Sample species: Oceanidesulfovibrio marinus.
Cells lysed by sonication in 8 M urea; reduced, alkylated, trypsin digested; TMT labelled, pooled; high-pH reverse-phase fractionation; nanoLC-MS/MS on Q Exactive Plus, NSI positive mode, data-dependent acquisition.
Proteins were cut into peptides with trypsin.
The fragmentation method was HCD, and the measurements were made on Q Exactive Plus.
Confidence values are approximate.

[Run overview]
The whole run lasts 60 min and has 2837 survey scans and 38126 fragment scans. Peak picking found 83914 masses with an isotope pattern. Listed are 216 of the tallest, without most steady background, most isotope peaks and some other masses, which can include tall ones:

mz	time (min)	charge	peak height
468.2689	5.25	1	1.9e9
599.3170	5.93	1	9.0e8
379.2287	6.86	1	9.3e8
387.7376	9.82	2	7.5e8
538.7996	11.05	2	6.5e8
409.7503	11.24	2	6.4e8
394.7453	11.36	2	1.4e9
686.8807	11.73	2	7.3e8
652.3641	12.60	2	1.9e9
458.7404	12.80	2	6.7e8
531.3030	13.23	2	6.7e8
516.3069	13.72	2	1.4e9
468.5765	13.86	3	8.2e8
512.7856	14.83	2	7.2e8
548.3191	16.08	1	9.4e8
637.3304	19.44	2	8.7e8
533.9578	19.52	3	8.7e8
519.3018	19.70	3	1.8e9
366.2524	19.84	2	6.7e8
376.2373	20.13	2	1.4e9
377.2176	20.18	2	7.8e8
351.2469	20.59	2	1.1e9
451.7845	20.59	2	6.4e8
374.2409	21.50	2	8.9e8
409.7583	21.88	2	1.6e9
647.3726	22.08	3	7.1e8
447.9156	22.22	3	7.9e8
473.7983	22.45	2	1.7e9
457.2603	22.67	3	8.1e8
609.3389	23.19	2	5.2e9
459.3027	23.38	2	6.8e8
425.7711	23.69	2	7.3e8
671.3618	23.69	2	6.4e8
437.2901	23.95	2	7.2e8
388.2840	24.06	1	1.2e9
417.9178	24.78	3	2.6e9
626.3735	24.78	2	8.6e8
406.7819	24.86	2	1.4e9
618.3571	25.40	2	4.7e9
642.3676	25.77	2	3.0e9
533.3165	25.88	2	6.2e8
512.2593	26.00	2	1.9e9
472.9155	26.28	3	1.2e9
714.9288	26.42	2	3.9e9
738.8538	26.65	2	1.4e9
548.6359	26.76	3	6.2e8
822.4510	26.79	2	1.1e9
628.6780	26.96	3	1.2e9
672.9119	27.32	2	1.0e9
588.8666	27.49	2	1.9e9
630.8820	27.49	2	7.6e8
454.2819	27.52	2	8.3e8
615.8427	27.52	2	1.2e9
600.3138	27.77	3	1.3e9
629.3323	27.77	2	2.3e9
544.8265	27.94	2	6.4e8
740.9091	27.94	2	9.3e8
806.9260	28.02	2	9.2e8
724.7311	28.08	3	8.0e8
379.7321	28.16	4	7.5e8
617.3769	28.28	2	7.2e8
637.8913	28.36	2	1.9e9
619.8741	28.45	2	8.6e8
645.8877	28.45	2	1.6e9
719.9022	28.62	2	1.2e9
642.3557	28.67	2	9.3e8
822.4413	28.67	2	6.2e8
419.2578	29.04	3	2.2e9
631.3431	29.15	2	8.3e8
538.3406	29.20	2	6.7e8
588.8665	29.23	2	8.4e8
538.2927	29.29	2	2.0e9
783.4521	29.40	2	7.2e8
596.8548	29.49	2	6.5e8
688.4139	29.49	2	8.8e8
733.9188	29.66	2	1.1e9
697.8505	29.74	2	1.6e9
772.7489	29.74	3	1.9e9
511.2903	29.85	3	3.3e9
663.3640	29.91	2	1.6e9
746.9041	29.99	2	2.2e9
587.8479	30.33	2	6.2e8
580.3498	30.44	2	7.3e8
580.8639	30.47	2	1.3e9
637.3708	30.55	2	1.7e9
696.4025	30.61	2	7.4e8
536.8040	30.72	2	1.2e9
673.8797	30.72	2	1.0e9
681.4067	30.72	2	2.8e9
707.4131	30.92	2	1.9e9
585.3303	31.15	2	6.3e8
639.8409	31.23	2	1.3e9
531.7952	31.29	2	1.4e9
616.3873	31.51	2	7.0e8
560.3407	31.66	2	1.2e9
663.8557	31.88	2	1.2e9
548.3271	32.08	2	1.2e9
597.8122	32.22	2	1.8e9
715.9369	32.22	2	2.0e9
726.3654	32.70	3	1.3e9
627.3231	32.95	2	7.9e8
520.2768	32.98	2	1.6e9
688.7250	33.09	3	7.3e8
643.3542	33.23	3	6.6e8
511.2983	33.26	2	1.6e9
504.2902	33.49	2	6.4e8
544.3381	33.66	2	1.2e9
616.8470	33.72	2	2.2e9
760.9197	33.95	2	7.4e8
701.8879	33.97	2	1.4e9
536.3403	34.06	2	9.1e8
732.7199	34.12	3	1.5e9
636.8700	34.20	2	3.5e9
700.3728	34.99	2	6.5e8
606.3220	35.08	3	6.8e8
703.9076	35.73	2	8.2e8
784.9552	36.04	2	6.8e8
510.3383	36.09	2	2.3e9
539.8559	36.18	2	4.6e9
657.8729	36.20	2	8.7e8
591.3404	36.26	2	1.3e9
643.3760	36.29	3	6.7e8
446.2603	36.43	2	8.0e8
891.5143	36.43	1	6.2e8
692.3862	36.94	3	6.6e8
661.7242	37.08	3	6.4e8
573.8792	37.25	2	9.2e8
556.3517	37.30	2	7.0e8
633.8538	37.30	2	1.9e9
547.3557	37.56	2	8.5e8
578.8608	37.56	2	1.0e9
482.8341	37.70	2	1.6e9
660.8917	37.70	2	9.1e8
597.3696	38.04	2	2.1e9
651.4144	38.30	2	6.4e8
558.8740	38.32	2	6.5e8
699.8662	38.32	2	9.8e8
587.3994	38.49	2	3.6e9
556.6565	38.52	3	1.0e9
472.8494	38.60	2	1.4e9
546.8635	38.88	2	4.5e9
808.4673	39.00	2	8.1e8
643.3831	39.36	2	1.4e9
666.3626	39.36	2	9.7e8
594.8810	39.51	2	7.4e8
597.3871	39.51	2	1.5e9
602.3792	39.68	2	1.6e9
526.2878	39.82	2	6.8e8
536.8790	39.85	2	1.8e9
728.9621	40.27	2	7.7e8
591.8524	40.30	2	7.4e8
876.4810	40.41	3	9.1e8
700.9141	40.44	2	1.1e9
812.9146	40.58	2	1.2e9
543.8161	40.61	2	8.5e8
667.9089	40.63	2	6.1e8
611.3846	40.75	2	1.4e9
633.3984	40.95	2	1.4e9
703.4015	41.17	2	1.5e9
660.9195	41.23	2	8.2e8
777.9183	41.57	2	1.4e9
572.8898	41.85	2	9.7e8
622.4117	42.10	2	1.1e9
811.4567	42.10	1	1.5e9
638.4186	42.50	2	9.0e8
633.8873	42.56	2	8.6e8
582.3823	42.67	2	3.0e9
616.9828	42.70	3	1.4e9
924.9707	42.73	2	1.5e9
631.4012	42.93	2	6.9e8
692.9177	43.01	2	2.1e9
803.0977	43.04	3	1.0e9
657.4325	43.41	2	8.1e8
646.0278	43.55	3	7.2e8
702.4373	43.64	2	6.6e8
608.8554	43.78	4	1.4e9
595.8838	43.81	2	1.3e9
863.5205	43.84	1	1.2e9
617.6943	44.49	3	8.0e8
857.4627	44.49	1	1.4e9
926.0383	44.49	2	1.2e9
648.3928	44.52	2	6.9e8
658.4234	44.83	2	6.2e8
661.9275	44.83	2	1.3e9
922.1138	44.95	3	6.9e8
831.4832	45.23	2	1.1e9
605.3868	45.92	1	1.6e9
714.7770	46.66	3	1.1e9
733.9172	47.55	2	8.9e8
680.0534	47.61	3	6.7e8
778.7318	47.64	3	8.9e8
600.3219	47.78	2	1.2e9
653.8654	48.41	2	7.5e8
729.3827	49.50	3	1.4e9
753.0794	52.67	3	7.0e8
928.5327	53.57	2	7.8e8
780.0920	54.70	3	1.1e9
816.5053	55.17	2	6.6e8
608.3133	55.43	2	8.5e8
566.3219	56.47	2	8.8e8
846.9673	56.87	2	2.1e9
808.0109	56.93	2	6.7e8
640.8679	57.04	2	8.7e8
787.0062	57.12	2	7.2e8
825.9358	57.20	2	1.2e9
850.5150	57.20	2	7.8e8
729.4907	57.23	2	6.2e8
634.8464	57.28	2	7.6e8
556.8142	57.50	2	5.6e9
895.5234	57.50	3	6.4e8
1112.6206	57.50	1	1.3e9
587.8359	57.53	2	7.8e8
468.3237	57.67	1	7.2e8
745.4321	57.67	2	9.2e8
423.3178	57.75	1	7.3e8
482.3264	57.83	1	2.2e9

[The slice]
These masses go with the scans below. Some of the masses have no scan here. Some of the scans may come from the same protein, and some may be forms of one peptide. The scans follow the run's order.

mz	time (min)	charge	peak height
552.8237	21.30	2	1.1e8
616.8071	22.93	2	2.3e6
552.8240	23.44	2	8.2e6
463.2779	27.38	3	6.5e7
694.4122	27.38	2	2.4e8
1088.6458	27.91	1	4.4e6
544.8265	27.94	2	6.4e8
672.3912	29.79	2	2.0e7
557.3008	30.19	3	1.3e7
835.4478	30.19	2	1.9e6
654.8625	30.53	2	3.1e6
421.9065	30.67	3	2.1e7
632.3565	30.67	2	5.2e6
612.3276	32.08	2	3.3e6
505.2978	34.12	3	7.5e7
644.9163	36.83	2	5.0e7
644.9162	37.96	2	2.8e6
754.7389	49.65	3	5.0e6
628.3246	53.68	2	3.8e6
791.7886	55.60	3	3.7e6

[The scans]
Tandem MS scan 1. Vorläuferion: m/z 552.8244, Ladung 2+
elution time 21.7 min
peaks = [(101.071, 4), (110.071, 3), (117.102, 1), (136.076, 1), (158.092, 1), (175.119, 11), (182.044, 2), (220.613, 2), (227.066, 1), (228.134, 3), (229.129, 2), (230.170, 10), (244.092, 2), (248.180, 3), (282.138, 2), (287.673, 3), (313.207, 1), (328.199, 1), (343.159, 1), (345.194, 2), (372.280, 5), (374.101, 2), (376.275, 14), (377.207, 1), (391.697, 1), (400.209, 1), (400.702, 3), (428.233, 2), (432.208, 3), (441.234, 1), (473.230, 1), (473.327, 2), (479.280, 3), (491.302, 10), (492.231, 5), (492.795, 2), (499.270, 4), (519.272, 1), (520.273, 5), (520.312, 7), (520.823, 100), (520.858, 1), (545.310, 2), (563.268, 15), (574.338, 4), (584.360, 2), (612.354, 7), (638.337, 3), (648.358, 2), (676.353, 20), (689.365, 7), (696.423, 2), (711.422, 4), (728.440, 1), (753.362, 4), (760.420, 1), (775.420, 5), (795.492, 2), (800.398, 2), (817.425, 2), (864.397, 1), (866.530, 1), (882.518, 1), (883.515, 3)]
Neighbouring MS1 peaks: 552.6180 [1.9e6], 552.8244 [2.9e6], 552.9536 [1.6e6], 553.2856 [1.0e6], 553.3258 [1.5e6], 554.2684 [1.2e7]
Labelled peaks:
y1 175.12
y7 728.44
b1 377.21
b5 760.42
y1-NH3 158.09
y2-NH3 229.13
y3-NH3 328.20
y7-NH3 711.42
b5-CH4SO 696.42
b6-CH4SO 795.49
b7-CH4SO 866.53
p-CH4SO²⁺ 520.82
intact tag 230.17
Putative peptide: [TMT6plex]-M[Oxidation]IGNVVAR
Confidence in the match: 0.90
Protein: ATP synthase subunit delta (atpH, A0ABX6NIG0)
Another precursor seems to contribute: [TMT6plex]-M[Oxidation]DAIVQDM[Oxidation]DK[TMT6plex], 3+, precursor 552.62. Ions: y1 376.28, y2 491.30, b2 492.23, b3 563.27, y3 638.34, b4 676.35, y4 753.36, b5 775.42

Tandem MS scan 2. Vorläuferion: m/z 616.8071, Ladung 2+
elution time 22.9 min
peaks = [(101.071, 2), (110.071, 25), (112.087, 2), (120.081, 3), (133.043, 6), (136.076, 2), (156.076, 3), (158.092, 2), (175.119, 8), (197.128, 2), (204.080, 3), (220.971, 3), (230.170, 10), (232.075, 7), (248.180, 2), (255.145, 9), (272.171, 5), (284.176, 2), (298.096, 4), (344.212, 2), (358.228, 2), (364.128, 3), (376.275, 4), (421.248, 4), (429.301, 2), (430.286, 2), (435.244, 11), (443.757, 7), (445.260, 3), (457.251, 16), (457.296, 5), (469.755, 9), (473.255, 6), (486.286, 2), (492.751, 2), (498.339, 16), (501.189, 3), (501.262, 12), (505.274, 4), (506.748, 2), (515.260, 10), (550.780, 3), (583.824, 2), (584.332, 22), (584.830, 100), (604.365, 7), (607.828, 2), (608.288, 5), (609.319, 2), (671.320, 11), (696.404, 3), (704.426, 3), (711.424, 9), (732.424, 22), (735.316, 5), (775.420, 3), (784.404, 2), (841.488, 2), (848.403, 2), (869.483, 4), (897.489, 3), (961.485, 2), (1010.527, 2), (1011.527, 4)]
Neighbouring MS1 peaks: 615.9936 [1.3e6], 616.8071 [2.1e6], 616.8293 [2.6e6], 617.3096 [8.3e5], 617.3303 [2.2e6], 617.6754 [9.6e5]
Labelled peaks:
y3 364.13
y4 501.19
b1 344.21
b2 457.30
b3 604.37
b4 732.42
b5 869.48
b5²⁺ 435.24
b6²⁺ 515.26
b7²⁺ 550.78
b6-NH3²⁺ 506.75
a2 429.30
a4 704.43
a5 841.49
p-NH3²⁺ 608.29
Imm-Q 101.07
Imm-H 110.07
Imm-F 120.08
Imm-C(cam) 133.04
intact tag 230.17
Putative peptide: [TMT6plex]-NLFQHC[Carbamidomethyl]AN
Confidence in the match: 0.99
Protein: Uncharacterized protein (E8L03_15310, A0ABX6NHV0)

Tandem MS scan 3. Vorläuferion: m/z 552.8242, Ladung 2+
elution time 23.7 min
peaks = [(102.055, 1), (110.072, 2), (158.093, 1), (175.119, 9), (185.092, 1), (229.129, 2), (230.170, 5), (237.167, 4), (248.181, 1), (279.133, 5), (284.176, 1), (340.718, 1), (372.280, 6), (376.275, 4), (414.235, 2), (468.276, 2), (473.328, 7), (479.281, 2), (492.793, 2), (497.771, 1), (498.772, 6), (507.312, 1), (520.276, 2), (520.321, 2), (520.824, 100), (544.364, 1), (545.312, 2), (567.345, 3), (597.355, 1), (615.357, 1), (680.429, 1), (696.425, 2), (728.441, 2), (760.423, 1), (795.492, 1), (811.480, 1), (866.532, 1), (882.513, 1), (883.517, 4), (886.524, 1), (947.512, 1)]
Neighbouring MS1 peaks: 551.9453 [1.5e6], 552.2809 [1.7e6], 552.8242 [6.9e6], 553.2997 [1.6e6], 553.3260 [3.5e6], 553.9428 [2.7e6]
The same precursor as scan 1, but 2 min later. The peaks in common include scan 1's b5, y1 and y7.
Labelled peaks:
y1 175.12
y6 615.36
y7 728.44
b5 760.42
y1-NH3 158.09
y2-NH3 229.13
b4-CH4SO 597.36
b5-CH4SO 696.43
b6-CH4SO 795.49
b7-CH4SO 866.53
p-CH4SO²⁺ 520.82
intact tag 230.17
Putative peptide: [TMT6plex]-M[Oxidation]IGNVVAR
Confidence in the match: 0.90
Protein: ATP synthase subunit delta (atpH, A0ABX6NIG0)

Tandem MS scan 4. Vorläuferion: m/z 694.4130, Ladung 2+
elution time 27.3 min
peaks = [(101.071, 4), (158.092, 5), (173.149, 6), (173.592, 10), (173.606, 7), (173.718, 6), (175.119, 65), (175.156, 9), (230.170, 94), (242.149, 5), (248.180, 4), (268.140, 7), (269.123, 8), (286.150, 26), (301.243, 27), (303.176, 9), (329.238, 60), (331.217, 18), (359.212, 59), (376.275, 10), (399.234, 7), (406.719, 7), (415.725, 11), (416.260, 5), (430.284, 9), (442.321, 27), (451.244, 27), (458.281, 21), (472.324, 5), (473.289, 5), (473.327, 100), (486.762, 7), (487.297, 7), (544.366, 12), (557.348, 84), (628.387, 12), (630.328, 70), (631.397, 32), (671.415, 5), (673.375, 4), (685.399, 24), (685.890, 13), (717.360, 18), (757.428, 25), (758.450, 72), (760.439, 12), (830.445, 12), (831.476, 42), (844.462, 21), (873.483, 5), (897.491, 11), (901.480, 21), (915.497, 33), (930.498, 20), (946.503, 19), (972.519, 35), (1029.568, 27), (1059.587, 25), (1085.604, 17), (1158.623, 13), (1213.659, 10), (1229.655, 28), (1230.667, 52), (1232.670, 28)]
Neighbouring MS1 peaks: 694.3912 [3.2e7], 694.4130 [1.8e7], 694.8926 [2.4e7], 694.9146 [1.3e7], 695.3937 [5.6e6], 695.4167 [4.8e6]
Labelled peaks:
y1 376.28
y2 473.33
y3 544.37
y4 631.40
y5 760.44
y6 831.48
y7 946.50
y8 1059.59
b1 329.24
b2 442.32
b3 557.35
b4 628.39
b5 757.43
b6 844.46
b7 915.50
b7-H2O 897.49
a1 301.24
intact tag 230.17
Putative peptide: [TMT6plex]-VLDAESAPK[TMT6plex]
Confidence in the match: 0.99
Protein: Molybdate ABC transporter substrate-binding protein (modA, A0A6P1ZBT7)
Another precursor seems to contribute: [TMT6plex]-EVGDSIAAIQR, 2+, precursor 694.39. Ions: y1 175.12, y2 303.18, y3 416.26, b2 458.28, y4 487.30, b4 630.33, y6 671.42, b5 717.36, y7 758.45, b6 830.45, y8 873.48, b7 901.48, y9 930.50, b8 972.52, y10 1029.57, b9 1085.60, b10 1213.66

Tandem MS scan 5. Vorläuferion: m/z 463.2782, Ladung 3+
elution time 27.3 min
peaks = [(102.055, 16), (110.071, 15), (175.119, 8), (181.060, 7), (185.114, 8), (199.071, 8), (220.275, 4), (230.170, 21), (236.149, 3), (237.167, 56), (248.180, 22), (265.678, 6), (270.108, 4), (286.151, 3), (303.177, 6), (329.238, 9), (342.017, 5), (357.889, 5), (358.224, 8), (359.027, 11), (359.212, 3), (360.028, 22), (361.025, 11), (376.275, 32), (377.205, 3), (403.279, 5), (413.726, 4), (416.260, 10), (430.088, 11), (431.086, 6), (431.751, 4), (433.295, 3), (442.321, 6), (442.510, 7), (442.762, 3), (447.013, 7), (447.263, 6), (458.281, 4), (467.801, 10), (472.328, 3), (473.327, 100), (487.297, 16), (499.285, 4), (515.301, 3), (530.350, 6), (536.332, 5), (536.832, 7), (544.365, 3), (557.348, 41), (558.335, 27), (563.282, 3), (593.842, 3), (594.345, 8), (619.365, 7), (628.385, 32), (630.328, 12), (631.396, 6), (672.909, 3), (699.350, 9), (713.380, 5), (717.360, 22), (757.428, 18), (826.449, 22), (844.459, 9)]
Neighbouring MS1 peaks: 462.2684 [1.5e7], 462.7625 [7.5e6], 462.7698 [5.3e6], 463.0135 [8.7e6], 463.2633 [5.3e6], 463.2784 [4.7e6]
Same neutral mass as scan 4, at another charge and at about the same time. The peaks in common include scan 4's b3, b4, b5, b6, y1, y2, y3 and y4.
Labelled peaks:
y1 376.28
y2 473.33
y2²⁺ 237.17
y3 544.37
y4 631.40
b1 329.24
b2 442.32
b3 557.35
b4 628.39
b5 757.43
b6 844.46
b6-H2O 826.45
Imm-E 102.06
intact tag 230.17
Putative peptide: [TMT6plex]-VLDAESAPK[TMT6plex]
Confidence in the match: 0.99
Protein: Molybdate ABC transporter substrate-binding protein (modA, A0A6P1ZBT7)

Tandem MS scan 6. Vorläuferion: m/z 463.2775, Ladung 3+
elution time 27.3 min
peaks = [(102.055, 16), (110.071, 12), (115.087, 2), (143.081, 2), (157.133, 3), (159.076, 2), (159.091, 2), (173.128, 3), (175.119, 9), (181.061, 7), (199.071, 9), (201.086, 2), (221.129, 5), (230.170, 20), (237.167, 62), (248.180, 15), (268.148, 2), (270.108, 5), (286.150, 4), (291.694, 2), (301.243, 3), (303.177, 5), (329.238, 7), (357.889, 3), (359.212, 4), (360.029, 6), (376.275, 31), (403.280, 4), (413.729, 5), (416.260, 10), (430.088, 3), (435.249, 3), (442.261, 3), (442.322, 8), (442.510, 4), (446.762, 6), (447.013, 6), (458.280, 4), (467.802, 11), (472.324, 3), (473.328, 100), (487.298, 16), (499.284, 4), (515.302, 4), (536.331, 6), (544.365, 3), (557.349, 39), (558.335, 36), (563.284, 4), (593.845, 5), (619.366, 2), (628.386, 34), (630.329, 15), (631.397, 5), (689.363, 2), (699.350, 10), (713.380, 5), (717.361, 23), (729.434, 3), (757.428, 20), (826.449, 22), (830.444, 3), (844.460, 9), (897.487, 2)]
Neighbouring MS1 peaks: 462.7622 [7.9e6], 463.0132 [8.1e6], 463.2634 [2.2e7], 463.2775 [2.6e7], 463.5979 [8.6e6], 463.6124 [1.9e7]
Same neutral mass as scan 4, at another charge and at about the same time. Shared peaks include that scan's b3, b4, b5, b6, y1, y2, y3 and y4.
Labelled peaks:
y1 376.28
y2 473.33
y2²⁺ 237.17
y3 544.37
y4 631.40
b1 329.24
b2 442.32
b3 557.35
b4 628.39
b5 757.43
b6 844.46
b6-H2O 826.45
b7-H2O 897.49
a1 301.24
a5 729.43
int SA 159.08
int AE 201.09
Imm-E 102.06
intact tag 230.17
Putative peptide: [TMT6plex]-VLDAESAPK[TMT6plex]
Confidence in the match: 0.99
Protein: Molybdate ABC transporter substrate-binding protein (modA, A0A6P1ZBT7)

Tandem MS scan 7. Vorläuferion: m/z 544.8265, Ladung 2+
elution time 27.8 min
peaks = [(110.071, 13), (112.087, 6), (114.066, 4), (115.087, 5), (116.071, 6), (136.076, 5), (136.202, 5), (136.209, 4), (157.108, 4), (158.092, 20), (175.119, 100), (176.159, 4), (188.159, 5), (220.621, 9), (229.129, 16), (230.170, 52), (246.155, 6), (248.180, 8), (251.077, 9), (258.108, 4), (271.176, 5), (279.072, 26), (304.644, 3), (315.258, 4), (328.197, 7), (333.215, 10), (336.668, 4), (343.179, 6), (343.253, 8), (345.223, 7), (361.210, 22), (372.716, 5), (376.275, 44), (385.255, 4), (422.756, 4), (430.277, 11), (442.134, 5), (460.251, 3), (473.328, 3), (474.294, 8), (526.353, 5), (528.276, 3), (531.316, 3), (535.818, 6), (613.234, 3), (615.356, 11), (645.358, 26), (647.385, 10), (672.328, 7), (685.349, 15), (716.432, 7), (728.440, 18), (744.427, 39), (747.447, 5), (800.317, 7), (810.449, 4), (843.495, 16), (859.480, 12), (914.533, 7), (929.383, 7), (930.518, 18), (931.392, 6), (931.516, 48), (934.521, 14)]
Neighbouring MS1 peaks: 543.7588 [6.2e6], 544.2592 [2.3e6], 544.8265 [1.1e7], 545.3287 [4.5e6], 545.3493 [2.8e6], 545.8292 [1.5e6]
Relative to scan 3, this peptide measures about 16.00 Da lighter. Shared peaks include scan 3's y1, y6 and y7. Moved by the same mass: scan 3's b5 to 744.43.
Labelled peaks:
y1 175.12
y2 246.16
y3 345.22
y6 615.36
y7 728.44
b1 361.21
b2 474.29
b3 531.32
b4 645.36
b5 744.43
b6 843.50
b7 914.53
y1-H2O 157.11
y1-NH3 158.09
y2-NH3 229.13
y3-NH3 328.20
a1 333.22
a5 716.43
p-H2O²⁺ 535.82
Imm-R-NH3 112.09
intact tag 230.17
Putative peptide: [TMT6plex]-MIGNVVAR
Confidence in the match: 0.99
Protein: ATP synthase subunit delta (atpH, A0ABX6NIG0)

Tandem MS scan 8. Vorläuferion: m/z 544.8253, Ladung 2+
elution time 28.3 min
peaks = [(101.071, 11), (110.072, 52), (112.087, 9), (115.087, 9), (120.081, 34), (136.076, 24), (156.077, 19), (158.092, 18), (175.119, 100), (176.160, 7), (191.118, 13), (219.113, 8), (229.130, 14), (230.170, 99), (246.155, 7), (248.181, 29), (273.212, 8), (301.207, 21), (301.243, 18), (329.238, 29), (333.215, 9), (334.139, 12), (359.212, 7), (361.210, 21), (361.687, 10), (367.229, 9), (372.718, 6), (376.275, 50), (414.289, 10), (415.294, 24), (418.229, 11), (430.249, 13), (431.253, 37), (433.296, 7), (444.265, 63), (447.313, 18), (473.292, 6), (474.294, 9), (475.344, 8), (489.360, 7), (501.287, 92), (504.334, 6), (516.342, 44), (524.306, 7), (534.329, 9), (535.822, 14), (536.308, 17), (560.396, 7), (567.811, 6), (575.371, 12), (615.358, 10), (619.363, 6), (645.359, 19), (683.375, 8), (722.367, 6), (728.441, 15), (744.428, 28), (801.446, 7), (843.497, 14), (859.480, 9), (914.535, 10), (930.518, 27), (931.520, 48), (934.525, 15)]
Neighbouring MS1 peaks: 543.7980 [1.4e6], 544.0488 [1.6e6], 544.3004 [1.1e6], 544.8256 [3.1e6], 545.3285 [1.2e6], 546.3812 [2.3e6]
The same precursor as scan 7. Recurring here: scan 7's b4, b5, b6, b7, y1, y2, y6 and y7.
Labelled peaks:
y1 175.12
y2 246.16
y6 615.36
y7 728.44
b1 361.21
b2 474.29
b4 645.36
b5 744.43
b6 843.50
b7 914.54
y1-NH3 158.09
y2-NH3 229.13
a1 333.22
p-H2O²⁺ 535.82
p-NH3²⁺ 536.31
Imm-R-NH3 112.09
intact tag 230.17
Putative peptide: [TMT6plex]-MIGNVVAR
Confidence in the match: 0.99
Protein: ATP synthase subunit delta (atpH, A0ABX6NIG0)

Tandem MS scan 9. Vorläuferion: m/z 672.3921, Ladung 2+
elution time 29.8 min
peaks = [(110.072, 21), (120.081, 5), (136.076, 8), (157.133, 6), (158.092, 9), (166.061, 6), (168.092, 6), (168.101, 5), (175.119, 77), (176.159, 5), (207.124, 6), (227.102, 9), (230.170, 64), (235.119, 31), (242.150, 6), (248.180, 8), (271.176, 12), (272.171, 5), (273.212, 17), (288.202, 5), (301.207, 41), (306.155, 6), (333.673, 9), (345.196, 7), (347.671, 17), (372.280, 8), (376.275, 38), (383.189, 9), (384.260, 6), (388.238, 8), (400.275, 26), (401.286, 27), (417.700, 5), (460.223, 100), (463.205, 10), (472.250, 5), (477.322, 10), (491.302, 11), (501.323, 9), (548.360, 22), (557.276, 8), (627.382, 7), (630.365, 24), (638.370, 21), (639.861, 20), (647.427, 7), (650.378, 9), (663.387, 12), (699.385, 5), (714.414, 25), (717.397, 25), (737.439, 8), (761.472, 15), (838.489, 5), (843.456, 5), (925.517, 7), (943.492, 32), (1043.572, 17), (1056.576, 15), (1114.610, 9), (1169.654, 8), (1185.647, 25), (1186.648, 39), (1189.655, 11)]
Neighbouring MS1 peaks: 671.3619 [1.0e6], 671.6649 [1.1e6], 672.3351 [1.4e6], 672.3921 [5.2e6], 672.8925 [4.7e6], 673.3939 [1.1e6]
Labelled peaks:
y1 175.12
y2 288.20
y3 401.29
y5 627.38
y6 714.41
y7 843.46
y9 1043.57
b1 301.21
b2 400.28
b3 501.32
b4 630.37
b5 717.40
b7 943.49
b8 1056.58
b9 1169.65
y1-NH3 158.09
y2-NH3 271.18
y3-NH3 384.26
b5-H2O 699.39
a1 273.21
a2 372.28
p-H2O²⁺ 663.39
intact tag 230.17
Putative peptide: [TMT6plex]-AVTESPELLR
Confidence in the match: 0.99
Protein: ATP synthase subunit delta (atpH, A0ABX6NIG0)

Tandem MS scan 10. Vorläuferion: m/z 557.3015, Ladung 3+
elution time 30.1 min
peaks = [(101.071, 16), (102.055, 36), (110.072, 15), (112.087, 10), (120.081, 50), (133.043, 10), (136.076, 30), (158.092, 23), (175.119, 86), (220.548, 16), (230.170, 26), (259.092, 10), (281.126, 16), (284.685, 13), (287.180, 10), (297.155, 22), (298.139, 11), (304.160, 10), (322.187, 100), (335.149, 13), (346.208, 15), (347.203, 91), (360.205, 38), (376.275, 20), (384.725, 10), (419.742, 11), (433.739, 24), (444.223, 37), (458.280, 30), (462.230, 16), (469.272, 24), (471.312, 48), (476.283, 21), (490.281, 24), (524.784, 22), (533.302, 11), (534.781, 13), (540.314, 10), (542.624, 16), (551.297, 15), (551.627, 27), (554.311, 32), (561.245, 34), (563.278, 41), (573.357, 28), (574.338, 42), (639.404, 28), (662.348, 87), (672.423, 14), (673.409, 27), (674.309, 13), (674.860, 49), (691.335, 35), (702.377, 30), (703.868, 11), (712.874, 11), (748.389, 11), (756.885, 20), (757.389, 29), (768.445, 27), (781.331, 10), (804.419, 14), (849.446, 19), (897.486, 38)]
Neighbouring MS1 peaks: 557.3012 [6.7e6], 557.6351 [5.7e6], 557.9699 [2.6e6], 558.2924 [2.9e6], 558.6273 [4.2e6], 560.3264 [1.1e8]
Labelled peaks:
y1 175.12
y3 347.20
y4 462.23
y5 563.28
y6 691.34
y7 804.42
b4²⁺ 360.21
b5²⁺ 433.74
b6²⁺ 490.28
b7²⁺ 554.31
b9²⁺ 662.35
b10²⁺ 712.87
b11²⁺ 748.39
y1-NH3 158.09
y4-H2O 444.22
y6-NH3 674.31
b4-NH3 702.38
b5-NH3 849.45
b10-H2O²⁺ 703.87
p-H2O³⁺ 551.30
p-NH3³⁺ 551.63
Imm-Q 101.07
Imm-E 102.06
Imm-R-NH3 112.09
Imm-F 120.08
intact tag 230.17
Putative peptide: [TMT6plex]-RFGEFLQTDTAR
Confidence in the match: 0.99
Protein: Molybdate ABC transporter substrate-binding protein (modA, A0A6P1ZBT7)

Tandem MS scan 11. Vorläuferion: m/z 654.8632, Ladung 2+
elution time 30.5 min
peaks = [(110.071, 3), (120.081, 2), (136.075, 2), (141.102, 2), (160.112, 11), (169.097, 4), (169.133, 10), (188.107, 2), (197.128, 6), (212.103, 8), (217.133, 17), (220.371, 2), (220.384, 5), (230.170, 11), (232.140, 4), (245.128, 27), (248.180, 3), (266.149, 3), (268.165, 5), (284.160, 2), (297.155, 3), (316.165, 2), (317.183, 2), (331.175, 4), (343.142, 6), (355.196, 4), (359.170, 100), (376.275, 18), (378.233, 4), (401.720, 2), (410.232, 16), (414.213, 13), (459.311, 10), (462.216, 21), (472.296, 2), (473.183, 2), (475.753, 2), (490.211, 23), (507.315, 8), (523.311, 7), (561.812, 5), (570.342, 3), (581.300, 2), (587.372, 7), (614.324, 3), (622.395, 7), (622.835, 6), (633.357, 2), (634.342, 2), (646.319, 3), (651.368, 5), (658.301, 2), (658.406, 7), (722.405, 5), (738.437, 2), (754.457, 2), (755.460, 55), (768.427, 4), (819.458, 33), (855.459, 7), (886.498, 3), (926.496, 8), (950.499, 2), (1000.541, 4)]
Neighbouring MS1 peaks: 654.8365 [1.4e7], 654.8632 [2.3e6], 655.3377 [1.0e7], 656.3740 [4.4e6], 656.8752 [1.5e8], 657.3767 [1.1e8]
Labelled peaks:
y1 376.28
y2 507.32
y4 768.43
y5 855.46
y6 926.50
y8²⁺ 561.81
b3 284.16
b2-H2O 169.10
b3-H2O 266.15
Imm-F 120.08
intact tag 230.17
Putative peptide: VSPVASNFMK[TMT6plex]
Confidence in the match: 0.90
Protein: ATP synthase subunit delta (atpH, A0ABX6NIG0)

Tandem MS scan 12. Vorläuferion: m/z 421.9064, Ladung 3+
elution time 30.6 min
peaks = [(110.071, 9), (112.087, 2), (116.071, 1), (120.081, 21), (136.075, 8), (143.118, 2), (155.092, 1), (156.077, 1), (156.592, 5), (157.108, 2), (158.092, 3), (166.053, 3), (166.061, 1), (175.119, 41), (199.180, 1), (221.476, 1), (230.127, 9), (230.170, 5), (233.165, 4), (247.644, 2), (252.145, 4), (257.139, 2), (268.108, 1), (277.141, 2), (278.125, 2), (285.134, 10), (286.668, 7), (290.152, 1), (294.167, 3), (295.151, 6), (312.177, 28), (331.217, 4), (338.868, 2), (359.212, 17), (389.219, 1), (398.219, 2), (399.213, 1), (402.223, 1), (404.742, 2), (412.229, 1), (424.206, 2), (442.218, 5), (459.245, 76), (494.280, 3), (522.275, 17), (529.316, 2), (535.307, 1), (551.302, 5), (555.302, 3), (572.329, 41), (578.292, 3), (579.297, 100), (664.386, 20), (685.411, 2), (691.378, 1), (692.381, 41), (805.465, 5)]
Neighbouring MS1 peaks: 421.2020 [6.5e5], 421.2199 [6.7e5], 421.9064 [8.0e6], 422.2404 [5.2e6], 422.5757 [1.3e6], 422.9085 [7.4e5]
Labelled peaks:
y1 175.12
y2 312.18
y2²⁺ 156.59
y3 459.25
y3²⁺ 230.13
y4 572.33
y4²⁺ 286.67
y5 685.41
b1 359.21
b2 522.28
b3 579.30
b4 692.38
b5 805.47
y1-H2O 157.11
y1-NH3 158.09
y2-H2O 294.17
y2-NH3 295.15
y3-NH3 442.22
y4-NH3 555.30
a1 331.22
a2 494.28
a3 551.30
a4 664.39
int FH-CO 257.14
int FH 285.13
int IFH 398.22
Imm-H 110.07
Imm-R-NH3 112.09
Imm-F 120.08
Imm-Y 136.08
intact tag 230.17
Putative peptide: [TMT6plex]-EYGIIFHR
Confidence in the match: 0.99
Protein: Uncharacterized protein (E8L03_15310, A0ABX6NHV0)

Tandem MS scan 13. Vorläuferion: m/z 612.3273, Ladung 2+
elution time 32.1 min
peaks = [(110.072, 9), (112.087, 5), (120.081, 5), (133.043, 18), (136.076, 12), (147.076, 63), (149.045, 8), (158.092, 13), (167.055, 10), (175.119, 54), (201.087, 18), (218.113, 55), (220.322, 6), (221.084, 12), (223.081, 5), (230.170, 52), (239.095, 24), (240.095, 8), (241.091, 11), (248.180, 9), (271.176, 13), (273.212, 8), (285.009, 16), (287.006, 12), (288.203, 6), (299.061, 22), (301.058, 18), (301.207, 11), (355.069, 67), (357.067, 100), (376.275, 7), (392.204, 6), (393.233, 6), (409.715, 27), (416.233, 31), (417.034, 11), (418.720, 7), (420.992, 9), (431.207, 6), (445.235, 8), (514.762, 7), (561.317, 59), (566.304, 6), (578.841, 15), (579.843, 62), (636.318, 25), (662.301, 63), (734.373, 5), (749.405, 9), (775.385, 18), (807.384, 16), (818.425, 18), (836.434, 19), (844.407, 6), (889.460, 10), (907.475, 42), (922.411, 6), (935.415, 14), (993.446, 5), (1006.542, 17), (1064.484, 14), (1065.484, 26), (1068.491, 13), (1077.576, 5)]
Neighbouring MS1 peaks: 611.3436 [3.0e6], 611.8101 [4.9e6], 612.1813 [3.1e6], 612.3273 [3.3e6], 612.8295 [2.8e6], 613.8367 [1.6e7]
Labelled peaks:
y1 147.08
y2 218.11
b1 393.23
b4 636.32
b5 749.41
b6 836.43
b7 907.48
b8 1006.54
b9 1077.58
y2-NH3 201.09
b6-H2O 818.43
b7-H2O 889.46
Imm-Y 136.08
intact tag 230.17
Putative peptide: [TMT6plex]-YGADLSAVAQ
Confidence in the match: 0.99
Protein: ATP synthase subunit delta (atpH, A0ABX6NIG0)

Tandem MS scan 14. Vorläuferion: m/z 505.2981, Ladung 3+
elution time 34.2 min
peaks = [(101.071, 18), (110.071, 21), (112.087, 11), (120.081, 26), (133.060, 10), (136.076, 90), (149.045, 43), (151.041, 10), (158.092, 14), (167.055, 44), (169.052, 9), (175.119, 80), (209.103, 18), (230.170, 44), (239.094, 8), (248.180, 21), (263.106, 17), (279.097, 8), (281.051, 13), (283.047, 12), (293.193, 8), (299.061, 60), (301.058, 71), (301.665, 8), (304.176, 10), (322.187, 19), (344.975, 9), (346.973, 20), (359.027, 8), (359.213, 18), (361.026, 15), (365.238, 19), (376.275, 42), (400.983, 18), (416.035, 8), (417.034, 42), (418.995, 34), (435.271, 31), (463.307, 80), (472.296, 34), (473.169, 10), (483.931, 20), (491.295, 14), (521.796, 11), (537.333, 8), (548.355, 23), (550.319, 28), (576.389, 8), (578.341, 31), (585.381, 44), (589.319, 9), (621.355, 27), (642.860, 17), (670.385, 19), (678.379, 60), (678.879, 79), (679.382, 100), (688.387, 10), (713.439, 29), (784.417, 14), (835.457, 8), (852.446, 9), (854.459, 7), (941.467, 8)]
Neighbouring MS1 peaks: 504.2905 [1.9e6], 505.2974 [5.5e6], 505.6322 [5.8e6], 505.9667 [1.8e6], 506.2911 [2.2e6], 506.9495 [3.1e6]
Labelled peaks: none made
Putative peptide: unidentified

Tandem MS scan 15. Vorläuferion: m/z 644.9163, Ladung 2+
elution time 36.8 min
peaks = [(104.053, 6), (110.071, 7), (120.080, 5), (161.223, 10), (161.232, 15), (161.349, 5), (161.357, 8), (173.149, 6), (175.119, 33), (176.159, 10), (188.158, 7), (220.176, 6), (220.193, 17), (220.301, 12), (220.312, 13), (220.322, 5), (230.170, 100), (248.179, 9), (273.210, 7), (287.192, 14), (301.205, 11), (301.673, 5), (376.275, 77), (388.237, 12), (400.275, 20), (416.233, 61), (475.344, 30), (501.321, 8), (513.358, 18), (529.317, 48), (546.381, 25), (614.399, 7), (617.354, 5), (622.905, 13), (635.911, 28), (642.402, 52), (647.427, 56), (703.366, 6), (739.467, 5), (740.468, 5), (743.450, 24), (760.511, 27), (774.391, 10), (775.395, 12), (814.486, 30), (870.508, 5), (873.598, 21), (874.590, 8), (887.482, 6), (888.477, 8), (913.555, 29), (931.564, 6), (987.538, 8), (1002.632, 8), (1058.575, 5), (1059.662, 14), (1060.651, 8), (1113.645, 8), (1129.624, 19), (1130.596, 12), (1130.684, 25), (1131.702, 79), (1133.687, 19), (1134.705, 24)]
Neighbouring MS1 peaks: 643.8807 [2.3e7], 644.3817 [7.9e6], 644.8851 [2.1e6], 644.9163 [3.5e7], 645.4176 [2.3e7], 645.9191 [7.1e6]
Labelled peaks:
y1 376.28
y2 475.34
y3 546.38
y4 647.43
y5 760.51
y6 873.60
y7 1002.63
b1 287.19
b2 416.23
b3 529.32
b4 642.40
b5 743.45
b6 814.49
b7 913.56
a2 388.24
a3 501.32
p-H2O²⁺ 635.91
intact tag 230.17
Putative peptide: [TMT6plex]-GELLTAVK[TMT6plex]
Confidence in the match: 0.99
Protein: ATP synthase subunit delta (atpH, A0ABX6NIG0)

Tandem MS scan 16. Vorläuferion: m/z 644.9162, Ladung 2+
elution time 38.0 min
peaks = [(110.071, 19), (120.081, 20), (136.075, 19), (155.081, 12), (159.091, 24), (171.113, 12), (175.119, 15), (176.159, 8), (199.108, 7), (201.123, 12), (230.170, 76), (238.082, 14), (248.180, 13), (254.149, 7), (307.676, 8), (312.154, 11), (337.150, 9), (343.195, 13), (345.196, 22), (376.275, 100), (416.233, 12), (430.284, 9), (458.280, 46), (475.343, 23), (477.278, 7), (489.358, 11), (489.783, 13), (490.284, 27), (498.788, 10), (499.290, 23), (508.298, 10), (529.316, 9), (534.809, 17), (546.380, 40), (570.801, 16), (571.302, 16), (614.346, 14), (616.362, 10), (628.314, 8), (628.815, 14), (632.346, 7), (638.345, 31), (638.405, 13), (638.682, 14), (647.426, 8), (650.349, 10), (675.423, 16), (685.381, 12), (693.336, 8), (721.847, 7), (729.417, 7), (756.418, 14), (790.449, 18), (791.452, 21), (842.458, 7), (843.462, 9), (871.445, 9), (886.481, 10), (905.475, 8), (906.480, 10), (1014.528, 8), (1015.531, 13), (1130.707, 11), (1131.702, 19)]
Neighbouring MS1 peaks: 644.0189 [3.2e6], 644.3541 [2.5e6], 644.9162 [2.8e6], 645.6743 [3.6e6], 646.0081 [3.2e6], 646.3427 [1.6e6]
The same precursor as scan 15. The peaks in common include scan 15's b2, b3, y1, y2, y3 and y4.
Labelled peaks:
y1 376.28
y2 475.34
y3 546.38
y4 647.43
b2 416.23
b3 529.32
intact tag 230.17
Putative peptide: [TMT6plex]-GELLTAVK[TMT6plex]
Confidence in the match: 0.99
Protein: ATP synthase subunit delta (atpH, A0ABX6NIG0)

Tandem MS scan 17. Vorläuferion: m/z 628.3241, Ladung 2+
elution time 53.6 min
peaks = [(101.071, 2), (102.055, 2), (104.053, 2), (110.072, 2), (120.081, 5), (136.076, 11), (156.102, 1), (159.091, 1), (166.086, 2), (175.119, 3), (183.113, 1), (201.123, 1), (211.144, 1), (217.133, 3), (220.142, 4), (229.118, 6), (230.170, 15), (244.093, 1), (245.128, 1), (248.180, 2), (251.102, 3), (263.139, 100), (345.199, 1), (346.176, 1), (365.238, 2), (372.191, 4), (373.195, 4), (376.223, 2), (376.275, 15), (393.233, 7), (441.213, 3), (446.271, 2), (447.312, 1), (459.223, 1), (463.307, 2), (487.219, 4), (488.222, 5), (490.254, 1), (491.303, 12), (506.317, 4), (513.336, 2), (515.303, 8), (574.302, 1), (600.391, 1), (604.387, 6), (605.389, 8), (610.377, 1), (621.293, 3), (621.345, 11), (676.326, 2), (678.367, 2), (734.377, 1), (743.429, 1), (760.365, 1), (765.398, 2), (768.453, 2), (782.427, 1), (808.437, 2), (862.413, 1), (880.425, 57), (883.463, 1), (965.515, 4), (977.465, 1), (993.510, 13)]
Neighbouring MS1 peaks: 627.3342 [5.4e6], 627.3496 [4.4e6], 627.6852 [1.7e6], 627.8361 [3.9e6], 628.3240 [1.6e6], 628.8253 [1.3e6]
Labelled peaks:
y1 166.09
y2 263.14
y3 376.22
b1 393.23
b2 506.32
b3 621.35
b4 678.37
b5 765.40
b6 880.43
b7 993.51
y2-H2O 245.13
b6-H2O 862.41
a1 365.24
a7 965.52
int LD-CO 201.12
int LP 211.14
int LD 229.12
Imm-F 120.08
Imm-Y 136.08
intact tag 230.17
Putative peptide: [TMT6plex]-YLDGSDLPF
Confidence in the match: 0.99
Protein: Molybdate ABC transporter substrate-binding protein (modA, A0A6P1ZBT7)

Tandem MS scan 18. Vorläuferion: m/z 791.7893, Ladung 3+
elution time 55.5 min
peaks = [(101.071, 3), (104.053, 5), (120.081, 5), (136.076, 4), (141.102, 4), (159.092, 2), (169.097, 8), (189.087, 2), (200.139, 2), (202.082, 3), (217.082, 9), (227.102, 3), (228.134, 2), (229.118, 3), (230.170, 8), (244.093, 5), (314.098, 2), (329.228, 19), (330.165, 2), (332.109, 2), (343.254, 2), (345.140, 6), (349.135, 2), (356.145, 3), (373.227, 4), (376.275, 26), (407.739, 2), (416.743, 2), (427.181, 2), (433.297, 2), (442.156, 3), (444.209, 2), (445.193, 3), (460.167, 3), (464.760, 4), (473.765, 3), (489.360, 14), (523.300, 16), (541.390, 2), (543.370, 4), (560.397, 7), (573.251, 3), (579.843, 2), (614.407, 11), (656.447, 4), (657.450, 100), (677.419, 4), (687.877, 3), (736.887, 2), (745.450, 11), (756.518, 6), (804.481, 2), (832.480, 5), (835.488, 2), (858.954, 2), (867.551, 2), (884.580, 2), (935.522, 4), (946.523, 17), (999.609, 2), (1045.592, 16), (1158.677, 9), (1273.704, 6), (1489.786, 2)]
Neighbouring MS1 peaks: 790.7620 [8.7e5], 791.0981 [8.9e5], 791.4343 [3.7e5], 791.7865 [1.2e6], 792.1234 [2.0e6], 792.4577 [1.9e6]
Labelled peaks:
y1 376.28
y2 489.36
y3 560.40
y4 657.45
y4²⁺ 329.23
y5 756.52
y6 884.58
y7 999.61
b1 343.25
b3 543.37
b4 614.41
b5 745.45
b6 832.48
b7 946.52
b8 1045.59
b9 1158.68
b10 1273.70
b12 1489.79
y6-NH3 867.55
a6 804.48
int PA-CO 141.10
int PA 169.10
int DT-CO 189.09
int QV-CO 200.14
int SN 202.08
int DT 217.08
int QV 228.13
int LD 229.12
int DQ 244.09
int DTD-H2O 314.10
int LDT 330.17
int DTD 332.11
int TDQ 345.14
int TDQV 444.21
int LDTD 445.19
int DTDQ 460.17
Imm-Q 101.07
Imm-M 104.05
intact tag 230.17
Putative peptide: [TMT6plex]-LSLAMSNVLDTDQVPAIK[TMT6plex]
Confidence in the match: 0.99
Protein: Uncharacterized protein (E8L03_15310, A0ABX6NHV0)

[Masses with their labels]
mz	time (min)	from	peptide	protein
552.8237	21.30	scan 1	[TMT6plex]-M[Oxidation]IGNVVAR	atpH
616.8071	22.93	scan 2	[TMT6plex]-NLFQHC[Carbamidomethyl]AN	Uncharacterized protein (A0ABX6NHV0)
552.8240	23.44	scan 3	[TMT6plex]-M[Oxidation]IGNVVAR	atpH
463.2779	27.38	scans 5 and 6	[TMT6plex]-VLDAESAPK[TMT6plex]	modA
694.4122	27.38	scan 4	[TMT6plex]-VLDAESAPK[TMT6plex]	modA
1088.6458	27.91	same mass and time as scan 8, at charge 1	[TMT6plex]-MIGNVVAR	atpH
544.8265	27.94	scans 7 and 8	[TMT6plex]-MIGNVVAR	atpH
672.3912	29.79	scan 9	[TMT6plex]-AVTESPELLR	atpH
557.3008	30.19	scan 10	[TMT6plex]-RFGEFLQTDTAR	modA
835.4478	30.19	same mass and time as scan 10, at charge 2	[TMT6plex]-RFGEFLQTDTAR	modA
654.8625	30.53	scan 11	VSPVASNFMK[TMT6plex]	atpH
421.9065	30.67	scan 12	[TMT6plex]-EYGIIFHR	Uncharacterized protein (A0ABX6NHV0)
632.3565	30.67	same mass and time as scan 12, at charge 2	[TMT6plex]-EYGIIFHR	Uncharacterized protein (A0ABX6NHV0)
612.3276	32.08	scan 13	[TMT6plex]-YGADLSAVAQ	atpH
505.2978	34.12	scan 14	unknown	-
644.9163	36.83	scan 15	[TMT6plex]-GELLTAVK[TMT6plex]	atpH
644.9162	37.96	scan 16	[TMT6plex]-GELLTAVK[TMT6plex]	atpH
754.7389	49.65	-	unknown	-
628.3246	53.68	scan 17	[TMT6plex]-YLDGSDLPF	modA
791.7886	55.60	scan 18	[TMT6plex]-LSLAMSNVLDTDQVPAIK[TMT6plex]	Uncharacterized protein (A0ABX6NHV0)

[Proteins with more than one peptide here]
- Scans 1, 3, 7, 8, 9, 11, 13, 15 and 16: 5 peptides of ATP synthase subunit delta (atpH, A0ABX6NIG0). These scans cover residues 1-8, 29-48, 73-82 and 113-120 of its 183 residues.
- Scans 2, 12 and 18: 3 peptides of Uncharacterized protein (E8L03_15310, A0ABX6NHV0). These scans cover residues 124-141, 147-154 and 298-305 of its 355 residues.
- Scans 4, 5, 6, 10 and 17: 3 peptides of Molybdate ABC transporter substrate-binding protein (modA, A0A6P1ZBT7). These scans cover residues 83-91, 120-128 and 236-247 of its 255 residues.